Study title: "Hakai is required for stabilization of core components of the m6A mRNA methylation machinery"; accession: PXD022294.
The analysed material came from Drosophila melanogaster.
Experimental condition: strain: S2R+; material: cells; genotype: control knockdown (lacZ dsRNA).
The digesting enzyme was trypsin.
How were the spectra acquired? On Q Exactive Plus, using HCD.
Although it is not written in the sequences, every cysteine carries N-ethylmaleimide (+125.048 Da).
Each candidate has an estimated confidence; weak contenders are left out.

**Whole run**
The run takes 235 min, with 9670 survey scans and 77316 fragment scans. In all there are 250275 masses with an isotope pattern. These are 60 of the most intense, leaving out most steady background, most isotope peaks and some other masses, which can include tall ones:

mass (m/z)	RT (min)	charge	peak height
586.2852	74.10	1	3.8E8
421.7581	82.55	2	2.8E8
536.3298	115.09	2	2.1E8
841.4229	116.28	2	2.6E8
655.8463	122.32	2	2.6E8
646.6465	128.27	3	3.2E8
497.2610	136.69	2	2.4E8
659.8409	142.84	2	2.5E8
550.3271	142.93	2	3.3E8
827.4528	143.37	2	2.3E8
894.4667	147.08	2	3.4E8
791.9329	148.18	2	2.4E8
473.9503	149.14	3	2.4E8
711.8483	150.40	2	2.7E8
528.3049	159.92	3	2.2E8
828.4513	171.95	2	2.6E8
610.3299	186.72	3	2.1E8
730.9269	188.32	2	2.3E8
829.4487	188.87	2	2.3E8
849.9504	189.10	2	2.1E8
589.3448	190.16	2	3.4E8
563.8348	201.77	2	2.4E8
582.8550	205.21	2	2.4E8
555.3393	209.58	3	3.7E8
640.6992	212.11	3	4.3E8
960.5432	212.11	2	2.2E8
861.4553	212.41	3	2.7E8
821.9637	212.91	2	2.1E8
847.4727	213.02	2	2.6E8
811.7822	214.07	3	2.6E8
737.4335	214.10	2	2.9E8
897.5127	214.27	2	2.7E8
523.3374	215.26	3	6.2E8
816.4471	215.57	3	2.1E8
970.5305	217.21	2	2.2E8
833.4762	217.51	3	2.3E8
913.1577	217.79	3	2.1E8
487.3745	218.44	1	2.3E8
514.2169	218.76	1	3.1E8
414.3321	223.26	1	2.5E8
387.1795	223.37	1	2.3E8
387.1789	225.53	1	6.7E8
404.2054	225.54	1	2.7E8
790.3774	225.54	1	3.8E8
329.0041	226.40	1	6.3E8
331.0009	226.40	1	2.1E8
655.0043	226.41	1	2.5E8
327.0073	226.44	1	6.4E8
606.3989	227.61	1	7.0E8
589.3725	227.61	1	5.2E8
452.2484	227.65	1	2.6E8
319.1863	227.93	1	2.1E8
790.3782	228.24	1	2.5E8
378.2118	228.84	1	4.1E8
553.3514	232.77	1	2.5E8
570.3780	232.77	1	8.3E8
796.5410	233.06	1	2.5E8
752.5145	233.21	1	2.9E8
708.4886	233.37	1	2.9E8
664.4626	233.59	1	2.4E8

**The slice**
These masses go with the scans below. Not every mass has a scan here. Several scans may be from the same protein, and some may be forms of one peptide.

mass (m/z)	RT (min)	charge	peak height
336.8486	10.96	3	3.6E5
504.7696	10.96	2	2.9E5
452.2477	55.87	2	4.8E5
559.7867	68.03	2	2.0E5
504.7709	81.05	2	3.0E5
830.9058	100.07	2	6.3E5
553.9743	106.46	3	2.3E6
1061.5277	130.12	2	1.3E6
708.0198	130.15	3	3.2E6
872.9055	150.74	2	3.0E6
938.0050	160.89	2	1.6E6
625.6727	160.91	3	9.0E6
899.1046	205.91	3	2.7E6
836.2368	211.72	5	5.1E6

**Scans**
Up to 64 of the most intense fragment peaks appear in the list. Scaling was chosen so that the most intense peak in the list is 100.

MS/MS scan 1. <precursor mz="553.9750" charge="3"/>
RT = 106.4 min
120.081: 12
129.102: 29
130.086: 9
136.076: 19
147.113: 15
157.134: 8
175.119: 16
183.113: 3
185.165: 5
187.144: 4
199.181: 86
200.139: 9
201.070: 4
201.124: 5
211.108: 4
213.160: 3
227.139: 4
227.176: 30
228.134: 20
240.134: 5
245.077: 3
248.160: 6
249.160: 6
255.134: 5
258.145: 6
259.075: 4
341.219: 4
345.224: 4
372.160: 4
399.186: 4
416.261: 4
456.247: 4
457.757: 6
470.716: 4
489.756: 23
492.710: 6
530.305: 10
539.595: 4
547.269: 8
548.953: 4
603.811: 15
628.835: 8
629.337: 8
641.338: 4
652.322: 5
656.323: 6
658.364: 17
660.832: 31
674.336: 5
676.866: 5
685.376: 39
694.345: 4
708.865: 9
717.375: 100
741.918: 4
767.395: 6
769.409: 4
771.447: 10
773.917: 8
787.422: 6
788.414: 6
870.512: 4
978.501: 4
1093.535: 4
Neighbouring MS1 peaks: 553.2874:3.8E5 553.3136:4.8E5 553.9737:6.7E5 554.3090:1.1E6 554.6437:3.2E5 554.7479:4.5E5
Potential peptides:
  LILNIDQRPM[Oxidation]TTTK (0.99)
Protein: Neurexin-4 (Nrx-IV, Q94887)
Labelled peaks:
* 717.375 = y12^2
* 199.181 = a2
* 685.376 = y12-CH4SO^2
* 660.832 = y11^2
* 227.176 = b2
* 129.102 = y1-H2O
* 489.756 = y8^2
* 228.134 = LN internal
* 147.113 = y1
* 603.811 = y10^2
* 200.139 = LN-CO internal
* 708.865 = y12-NH3^2
* 130.086 = y1-NH3
* 629.337 = y11-CH4SO^2 isotope
* 547.269 = y9^2
* 773.917 = y13^2
* 628.835 = y11-CH4SO^2
* 248.160 = y2
* 457.757 = y8-CH4SO^2
* 652.322 = y11-NH3^2
* 978.501 = y8
* 1093.535 = y9
* 341.219 = ILN internal
* 456.247 = LNID internal
* 741.918 = y13-CH4SO^2
* 694.345 = y6

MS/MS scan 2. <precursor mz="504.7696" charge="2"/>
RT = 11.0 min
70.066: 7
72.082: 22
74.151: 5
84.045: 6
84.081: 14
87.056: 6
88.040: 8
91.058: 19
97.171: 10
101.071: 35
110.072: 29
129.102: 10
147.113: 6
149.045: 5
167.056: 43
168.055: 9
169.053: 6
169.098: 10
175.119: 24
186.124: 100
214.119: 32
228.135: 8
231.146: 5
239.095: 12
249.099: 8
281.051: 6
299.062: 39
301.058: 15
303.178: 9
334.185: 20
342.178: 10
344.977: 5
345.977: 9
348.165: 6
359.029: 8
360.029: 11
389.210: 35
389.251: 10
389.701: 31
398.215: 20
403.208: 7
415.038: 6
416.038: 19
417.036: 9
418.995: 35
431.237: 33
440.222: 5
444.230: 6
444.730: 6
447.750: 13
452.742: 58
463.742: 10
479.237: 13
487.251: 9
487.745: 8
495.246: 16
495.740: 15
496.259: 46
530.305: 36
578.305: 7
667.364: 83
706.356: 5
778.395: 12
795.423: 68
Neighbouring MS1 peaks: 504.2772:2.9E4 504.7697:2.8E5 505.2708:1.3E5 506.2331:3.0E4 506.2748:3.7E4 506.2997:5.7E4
Potential peptides:
  NVQHVQQR (0.99)
Protein: Neurexin-4 (Nrx-IV, Q94887)
Labelled peaks:
* 186.124 = a2
* 667.364 = y5
* 795.423 = y6
* 496.259 = p-NH3^2
* 530.305 = y4
* 101.071 = imm Q
* 431.237 = y3
* 214.119 = b2
* 389.701 = y6-NH3^2
* 110.072 = imm H
* 175.119 = y1
* 72.082 = imm V
* 398.215 = y6^2
* 334.185 = y5^2
* 479.237 = b4
* 447.750 = y7^2
* 778.395 = y6-NH3
* 342.178 = b3
* 303.178 = y2
* 228.135 = VQ internal
* 578.305 = b5
* 84.045 = imm Q-NH3
* 87.056 = a1

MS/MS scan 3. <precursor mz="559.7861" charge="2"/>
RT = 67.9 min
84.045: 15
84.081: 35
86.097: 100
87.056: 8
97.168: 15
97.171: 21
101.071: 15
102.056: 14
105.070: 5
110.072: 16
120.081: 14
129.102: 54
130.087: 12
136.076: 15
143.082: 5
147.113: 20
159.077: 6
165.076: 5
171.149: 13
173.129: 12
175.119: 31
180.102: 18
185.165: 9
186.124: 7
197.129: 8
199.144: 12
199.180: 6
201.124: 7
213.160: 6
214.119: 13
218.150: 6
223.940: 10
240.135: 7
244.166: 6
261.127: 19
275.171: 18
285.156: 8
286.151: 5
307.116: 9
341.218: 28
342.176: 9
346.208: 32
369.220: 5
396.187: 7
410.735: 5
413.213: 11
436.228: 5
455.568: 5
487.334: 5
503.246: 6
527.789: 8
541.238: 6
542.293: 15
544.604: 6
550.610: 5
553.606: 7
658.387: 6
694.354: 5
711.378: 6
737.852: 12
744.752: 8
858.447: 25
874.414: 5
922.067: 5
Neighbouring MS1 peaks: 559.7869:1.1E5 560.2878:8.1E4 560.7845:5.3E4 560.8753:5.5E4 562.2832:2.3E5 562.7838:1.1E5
Potential peptides:
  LM[Oxidation]FQQNPPK (0.99)
Protein: Neurexin-4 (Nrx-IV, Q94887)
Labelled peaks:
* 86.097 = imm L/I
* 129.102 = y1-H2O
* 84.081 = imm K-NH3
* 341.218 = y3
* 858.447 = y7
* 147.113 = y1
* 261.127 = b2
* 101.071 = imm Q
* 84.045 = imm Q-NH3
* 120.081 = imm F
* 130.087 = y1-NH3
* 87.056 = imm N
* 197.129 = b2-CH4SO
* 527.789 = p-CH4SO^2
* 503.246 = y8^2
* 244.166 = y2
* 711.378 = y6
* 694.354 = y6-NH3

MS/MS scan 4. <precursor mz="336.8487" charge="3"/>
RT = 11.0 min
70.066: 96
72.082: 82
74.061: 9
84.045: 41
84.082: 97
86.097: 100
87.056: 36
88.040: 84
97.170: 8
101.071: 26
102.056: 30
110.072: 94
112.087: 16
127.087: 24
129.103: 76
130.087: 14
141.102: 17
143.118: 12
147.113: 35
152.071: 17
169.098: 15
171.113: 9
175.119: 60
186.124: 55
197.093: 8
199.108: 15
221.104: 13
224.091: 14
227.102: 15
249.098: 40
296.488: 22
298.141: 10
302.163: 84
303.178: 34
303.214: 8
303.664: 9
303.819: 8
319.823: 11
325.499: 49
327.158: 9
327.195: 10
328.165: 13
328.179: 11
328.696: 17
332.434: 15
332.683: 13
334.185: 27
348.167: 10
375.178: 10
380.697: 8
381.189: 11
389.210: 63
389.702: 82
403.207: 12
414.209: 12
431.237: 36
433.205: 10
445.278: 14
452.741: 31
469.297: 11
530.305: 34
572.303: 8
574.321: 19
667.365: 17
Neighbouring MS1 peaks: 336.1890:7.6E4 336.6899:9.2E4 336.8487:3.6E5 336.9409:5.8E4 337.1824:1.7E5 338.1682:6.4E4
The same neutral mass as scan 2, in a different charge state and at about the same time. The peaks in common include that scan's y1, y2, y3, y4, y5 and y5^2.
Potential peptides:
  NVQHVQQR (0.99)
Protein: Neurexin-4 (Nrx-IV, Q94887)
Labelled peaks:
* 110.072 = imm H
* 389.702 = y6-NH3^2
* 72.082 = imm V
* 175.119 = y1
* 186.124 = a2
* 84.045 = imm Q-NH3
* 431.237 = y3
* 87.056 = a1
* 303.178 = y2
* 530.305 = y4
* 334.185 = y5^2
* 101.071 = imm Q
* 667.365 = y5
* 112.087 = imm R-NH3
* 414.209 = y3-NH3
* 197.093 = b2-NH3

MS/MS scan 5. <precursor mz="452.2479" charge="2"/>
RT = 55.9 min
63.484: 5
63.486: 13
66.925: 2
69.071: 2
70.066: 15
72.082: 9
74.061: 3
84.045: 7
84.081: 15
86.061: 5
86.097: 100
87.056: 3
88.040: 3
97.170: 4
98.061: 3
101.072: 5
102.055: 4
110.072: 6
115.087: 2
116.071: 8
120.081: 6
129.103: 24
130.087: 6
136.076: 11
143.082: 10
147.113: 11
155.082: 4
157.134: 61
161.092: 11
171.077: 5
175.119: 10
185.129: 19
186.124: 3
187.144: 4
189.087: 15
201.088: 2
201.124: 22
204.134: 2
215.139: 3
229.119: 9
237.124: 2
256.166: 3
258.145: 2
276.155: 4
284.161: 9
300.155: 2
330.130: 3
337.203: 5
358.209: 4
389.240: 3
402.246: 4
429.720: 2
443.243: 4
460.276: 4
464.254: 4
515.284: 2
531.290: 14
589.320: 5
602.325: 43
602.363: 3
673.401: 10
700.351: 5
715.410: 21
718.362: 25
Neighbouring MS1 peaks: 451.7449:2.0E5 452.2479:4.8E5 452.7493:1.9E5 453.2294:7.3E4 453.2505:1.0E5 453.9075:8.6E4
Potential peptides:
  STIAENIR (0.99)
Protein: Neurexin-4 (Nrx-IV, Q94887)
Labelled peaks:
* 86.097 = imm L/I
* 602.325 = y5
* 715.410 = y6
* 189.087 = b2
* 531.290 = y4
* 161.092 = a2
* 175.119 = y1
* 284.161 = b3-H2O
* 84.045 = imm E-H2O
* 171.077 = b2-H2O
* 402.246 = y3
* 443.243 = p-H2O^2
* 358.209 = y6^2
* 102.055 = imm E
* 74.061 = imm T
* 87.056 = imm N

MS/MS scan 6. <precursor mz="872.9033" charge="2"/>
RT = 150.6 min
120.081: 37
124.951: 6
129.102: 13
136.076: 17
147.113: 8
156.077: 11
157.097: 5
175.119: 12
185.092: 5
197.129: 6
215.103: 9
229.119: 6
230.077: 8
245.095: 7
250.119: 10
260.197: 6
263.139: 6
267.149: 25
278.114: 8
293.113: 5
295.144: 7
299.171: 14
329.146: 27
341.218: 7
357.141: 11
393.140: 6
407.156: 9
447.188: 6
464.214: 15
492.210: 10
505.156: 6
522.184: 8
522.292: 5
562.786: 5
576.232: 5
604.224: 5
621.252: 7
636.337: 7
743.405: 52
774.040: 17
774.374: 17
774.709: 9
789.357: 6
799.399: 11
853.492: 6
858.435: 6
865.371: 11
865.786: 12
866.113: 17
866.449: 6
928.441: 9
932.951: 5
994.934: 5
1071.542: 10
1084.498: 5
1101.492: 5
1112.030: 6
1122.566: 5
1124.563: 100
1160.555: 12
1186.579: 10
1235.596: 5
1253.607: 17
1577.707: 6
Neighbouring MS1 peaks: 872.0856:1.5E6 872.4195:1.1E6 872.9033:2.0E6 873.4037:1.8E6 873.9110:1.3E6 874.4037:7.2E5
Potential peptides:
  VDNYEPVEYNFDIK (0.99)
Protein: Neurexin-4 (Nrx-IV, Q94887)
Labelled peaks:
* 1124.563 = y9
* 120.081 = imm F
* 329.146 = b3
* 136.076 = imm Y
* 1253.607 = y10
* 464.214 = a4
* 129.102 = y1-H2O
* 799.399 = y6
* 492.210 = b4
* 407.156 = NYE internal
* 928.441 = y7
* 215.103 = b2
* 147.113 = y1
* 522.184 = DNYE internal
* 636.337 = y5
* 621.252 = b5
* 393.140 = DNY internal
* 260.197 = y2
* 1235.596 = y10-H2O
* 522.292 = y4
* 604.224 = b5-NH3
* 562.786 = y9^2

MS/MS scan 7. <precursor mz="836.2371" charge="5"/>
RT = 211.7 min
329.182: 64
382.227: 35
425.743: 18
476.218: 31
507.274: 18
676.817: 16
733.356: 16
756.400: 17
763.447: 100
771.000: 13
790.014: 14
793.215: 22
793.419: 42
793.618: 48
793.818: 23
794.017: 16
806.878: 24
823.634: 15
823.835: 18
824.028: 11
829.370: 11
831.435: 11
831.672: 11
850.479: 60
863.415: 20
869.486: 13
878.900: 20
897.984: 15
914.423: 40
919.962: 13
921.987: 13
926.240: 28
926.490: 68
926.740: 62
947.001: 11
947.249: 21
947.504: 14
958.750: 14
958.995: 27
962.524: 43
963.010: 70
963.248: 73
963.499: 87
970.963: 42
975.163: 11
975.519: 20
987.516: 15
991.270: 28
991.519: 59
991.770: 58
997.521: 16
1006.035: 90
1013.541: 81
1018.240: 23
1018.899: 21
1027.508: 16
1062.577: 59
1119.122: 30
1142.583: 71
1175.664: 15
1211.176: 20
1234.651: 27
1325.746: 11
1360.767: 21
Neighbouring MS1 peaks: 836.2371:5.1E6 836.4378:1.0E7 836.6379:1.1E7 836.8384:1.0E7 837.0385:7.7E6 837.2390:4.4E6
Potential peptides: not identified

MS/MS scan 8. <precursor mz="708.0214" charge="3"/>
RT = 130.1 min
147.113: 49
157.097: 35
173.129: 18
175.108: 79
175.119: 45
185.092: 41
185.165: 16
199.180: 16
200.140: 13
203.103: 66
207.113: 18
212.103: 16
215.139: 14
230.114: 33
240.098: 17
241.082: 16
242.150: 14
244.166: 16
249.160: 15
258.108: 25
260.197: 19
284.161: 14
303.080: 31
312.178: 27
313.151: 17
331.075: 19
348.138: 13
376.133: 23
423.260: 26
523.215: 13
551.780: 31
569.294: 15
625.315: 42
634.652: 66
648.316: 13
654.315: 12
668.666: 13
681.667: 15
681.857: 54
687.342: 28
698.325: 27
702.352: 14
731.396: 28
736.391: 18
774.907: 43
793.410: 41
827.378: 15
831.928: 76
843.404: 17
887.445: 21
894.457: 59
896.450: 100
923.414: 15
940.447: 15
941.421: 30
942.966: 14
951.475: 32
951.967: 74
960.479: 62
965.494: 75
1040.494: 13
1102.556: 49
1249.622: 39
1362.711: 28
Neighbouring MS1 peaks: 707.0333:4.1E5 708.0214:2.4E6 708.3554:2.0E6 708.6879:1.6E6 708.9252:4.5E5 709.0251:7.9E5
Potential peptides:
  TTQENSVIFHATGPTDYIK (0.99)
Protein: Neurexin-4 (Nrx-IV, Q94887)
Labelled peaks:
* 896.450 = y16^2
* 175.108 = a2
* 831.928 = y15^2
* 965.494 = y9
* 951.967 = y17-NH3^2
* 203.103 = b2
* 960.479 = y17^2
* 894.457 = y8
* 681.857 = y12^2
* 147.113 = y1
* 1102.556 = y10
* 774.907 = y14^2
* 625.315 = y11^2
* 185.092 = b2-H2O
* 793.410 = y7
* 1249.622 = y11
* 230.114 = TQ internal
* 951.475 = y17-H2O^2
* 551.780 = y10^2
* 731.396 = y13^2
* 1362.711 = y12
* 423.260 = y3
* 258.108 = QE internal
* 887.445 = y16-H2O^2
* 260.197 = y2
* 736.391 = y6
* 240.098 = QE-H2O internal
* 313.151 = b3-H2O
* 212.103 = TQ-H2O internal
* 923.414 = b17-NH3^2

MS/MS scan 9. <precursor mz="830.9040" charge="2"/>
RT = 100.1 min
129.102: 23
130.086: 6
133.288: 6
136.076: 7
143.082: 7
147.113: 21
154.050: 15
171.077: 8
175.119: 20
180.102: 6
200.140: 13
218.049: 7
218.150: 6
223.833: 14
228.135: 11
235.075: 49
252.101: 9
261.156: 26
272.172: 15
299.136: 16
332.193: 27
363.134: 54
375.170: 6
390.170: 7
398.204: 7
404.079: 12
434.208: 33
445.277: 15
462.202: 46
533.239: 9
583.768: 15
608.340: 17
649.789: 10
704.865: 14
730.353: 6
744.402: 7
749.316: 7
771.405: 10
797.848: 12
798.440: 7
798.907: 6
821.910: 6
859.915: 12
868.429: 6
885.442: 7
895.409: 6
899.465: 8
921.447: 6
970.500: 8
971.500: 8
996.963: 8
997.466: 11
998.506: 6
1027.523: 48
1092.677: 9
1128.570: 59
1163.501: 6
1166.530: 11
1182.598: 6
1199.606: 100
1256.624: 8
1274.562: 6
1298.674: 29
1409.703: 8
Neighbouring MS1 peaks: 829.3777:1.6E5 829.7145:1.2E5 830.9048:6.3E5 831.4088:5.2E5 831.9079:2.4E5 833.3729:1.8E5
Potential peptides:
  SM[Oxidation]QVATGAQYYIAGGK (0.99)
Protein: Neurexin-4 (Nrx-IV, Q94887)
Labelled peaks:
* 1199.606 = y12
* 1128.570 = y11
* 363.134 = b3
* 235.075 = b2
* 1027.523 = y10
* 462.202 = b4
* 434.208 = a4
* 1298.674 = y13
* 332.193 = y4
* 261.156 = y3
* 129.102 = y1-H2O
* 147.113 = y1
* 608.340 = y6
* 299.136 = b3-CH4SO
* 445.277 = y5
* 704.865 = y14-H2O^2
* 200.140 = QV-CO internal
* 228.135 = QV internal
* 771.405 = y7
* 533.239 = b5
* 899.465 = y8
* 971.500 = y9 isotope
* 171.077 = b2-CH4SO
* 970.500 = y9
* 1409.703 = y14-NH3
* 398.204 = b4-CH4SO
* 136.076 = imm Y
* 798.907 = p-CH4SO^2
* 375.170 = M[Oxidation]QV internal
* 130.086 = y1-NH3

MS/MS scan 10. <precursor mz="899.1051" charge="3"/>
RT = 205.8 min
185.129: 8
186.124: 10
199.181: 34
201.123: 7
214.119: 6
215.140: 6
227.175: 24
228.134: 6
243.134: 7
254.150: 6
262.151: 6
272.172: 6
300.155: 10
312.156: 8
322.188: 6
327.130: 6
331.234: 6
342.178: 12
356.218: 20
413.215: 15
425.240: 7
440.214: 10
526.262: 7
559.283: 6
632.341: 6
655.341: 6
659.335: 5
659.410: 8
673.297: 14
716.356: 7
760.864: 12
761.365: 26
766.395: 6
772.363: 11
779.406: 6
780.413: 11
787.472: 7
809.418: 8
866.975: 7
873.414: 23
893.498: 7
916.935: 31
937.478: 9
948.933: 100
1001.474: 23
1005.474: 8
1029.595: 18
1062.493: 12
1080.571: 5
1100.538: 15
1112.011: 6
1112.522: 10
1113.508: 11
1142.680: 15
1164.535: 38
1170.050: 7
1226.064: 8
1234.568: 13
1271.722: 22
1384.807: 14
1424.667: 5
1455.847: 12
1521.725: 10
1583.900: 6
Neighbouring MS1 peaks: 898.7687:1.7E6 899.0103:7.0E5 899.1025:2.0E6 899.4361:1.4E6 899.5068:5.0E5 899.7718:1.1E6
Potential peptides:
  IADASINLPPFDM[Oxidation]GHSGDIYLEFR picked at isotope +1 (0.80)
  IADASINLP[Oxidation]PFDMGHSGDIYLEFR picked at isotope +1 (0.05)
  IADASINLPP[Oxidation]FDMGHSGDIYLEFR picked at isotope +1 (0.05)
Same sequence; the site is what is uncertain.
Protein: Neurexin-4 (Nrx-IV, Q94887)
Labelled peaks, assuming the first:
* 948.933 = y16^2
* 916.935 = y16-CH4SO^2
* 1062.493 = y18^2
* 300.155 = b3
* 440.214 = b5-H2O
* 937.478 = y7-H2O
* 1005.474 = y17^2
* 185.129 = b2
* 322.188 = y2

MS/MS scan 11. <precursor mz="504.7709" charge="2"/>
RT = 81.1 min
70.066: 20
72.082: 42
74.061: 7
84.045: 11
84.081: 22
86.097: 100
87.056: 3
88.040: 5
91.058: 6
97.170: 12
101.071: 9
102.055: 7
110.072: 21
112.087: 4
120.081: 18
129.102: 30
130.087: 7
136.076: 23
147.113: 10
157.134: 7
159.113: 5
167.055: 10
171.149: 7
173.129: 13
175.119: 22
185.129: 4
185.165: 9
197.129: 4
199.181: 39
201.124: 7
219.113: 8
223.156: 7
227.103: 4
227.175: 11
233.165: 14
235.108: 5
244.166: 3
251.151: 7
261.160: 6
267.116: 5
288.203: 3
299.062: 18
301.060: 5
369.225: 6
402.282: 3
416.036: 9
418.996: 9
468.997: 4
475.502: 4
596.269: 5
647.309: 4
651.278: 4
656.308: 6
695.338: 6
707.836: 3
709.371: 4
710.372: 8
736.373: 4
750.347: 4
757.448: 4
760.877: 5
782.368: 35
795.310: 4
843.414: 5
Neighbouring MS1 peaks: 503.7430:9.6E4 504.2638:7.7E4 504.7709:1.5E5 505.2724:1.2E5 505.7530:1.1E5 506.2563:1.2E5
Potential peptides:
  LISVDGNYK (0.98)
Protein: Neurexin-4 (Nrx-IV, Q94887)
Labelled peaks:
* 86.097 = imm L/I
* 72.082 = imm V
* 199.181 = a2
* 782.368 = y7
* 129.102 = y1-H2O
* 136.076 = imm Y
* 84.081 = imm K-NH3
* 227.175 = b2
* 147.113 = y1
* 130.087 = y1-NH3
* 695.338 = y6
* 596.269 = y5
* 88.040 = imm D
* 87.056 = imm N

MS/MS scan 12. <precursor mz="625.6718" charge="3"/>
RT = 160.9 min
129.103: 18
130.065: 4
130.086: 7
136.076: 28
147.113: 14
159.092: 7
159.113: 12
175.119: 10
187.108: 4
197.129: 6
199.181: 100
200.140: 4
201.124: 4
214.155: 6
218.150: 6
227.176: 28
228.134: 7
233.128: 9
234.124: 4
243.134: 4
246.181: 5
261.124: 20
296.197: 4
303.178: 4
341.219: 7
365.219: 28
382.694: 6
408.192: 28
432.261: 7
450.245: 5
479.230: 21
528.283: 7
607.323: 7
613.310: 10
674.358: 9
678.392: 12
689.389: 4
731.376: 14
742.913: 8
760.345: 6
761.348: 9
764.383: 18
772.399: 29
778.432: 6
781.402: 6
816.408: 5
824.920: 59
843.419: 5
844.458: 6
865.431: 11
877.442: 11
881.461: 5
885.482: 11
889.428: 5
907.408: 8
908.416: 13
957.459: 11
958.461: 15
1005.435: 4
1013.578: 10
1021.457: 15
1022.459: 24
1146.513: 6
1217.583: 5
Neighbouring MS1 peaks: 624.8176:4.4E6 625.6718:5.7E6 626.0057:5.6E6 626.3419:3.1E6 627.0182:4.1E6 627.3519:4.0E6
Potential peptides:
  LISVDGNYKLPQDWVK (0.99)
Protein: Neurexin-4 (Nrx-IV, Q94887)
Labelled peaks:
* 199.181 = a2
* 824.920 = y14^2
* 772.399 = y6
* 227.176 = b2
* 136.076 = imm Y
* 129.103 = y1-H2O
* 147.113 = y1
* 159.113 = SV-CO internal
* 885.482 = y7
* 1013.578 = y8
* 674.358 = y11^2
* 432.261 = y3
* 159.092 = imm W
* 130.086 = y1-NH3
* 781.402 = y13^2
* 881.461 = y15^2
* 246.181 = y2
* 816.408 = y14-NH3^2
* 201.124 = IS internal
* 296.197 = b3-H2O
* 187.108 = SV internal

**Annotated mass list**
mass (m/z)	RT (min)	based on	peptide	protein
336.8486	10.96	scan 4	NVQHVQQR	Nrx-IV
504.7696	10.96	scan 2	NVQHVQQR	Nrx-IV
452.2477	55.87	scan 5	STIAENIR	Nrx-IV
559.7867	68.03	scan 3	LM[Oxidation]FQQNPPK	Nrx-IV
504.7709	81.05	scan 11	LISVDGNYK	Nrx-IV
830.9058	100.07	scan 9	SM[Oxidation]QVATGAQYYIAGGK	Nrx-IV
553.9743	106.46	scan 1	LILNIDQRPM[Oxidation]TTTK	Nrx-IV
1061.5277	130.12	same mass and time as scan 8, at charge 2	TTQENSVIFHATGPTDYIK	Nrx-IV
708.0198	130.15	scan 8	TTQENSVIFHATGPTDYIK	Nrx-IV
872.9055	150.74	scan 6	VDNYEPVEYNFDIK	Nrx-IV
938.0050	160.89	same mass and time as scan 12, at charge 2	LISVDGNYKLPQDWVK	Nrx-IV
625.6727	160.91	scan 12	LISVDGNYKLPQDWVK	Nrx-IV
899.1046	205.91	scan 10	IADASINLPPFDM[Oxidation]GHSGDIYLEFR picked at isotope +1 (site uncertain)	Nrx-IV
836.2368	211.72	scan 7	unknown	-

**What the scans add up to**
- Scans 1, 2, 3, 4, 5, 6, 8, 9, 10, 11 and 12: 10 peptides of Neurexin-4 (Nrx-IV, Q94887). These scans cover residues 470-499, 510-525, 592-599, 802-844, 1022-1029, 1106-1119 and 1161-1169 of its 1284 residues.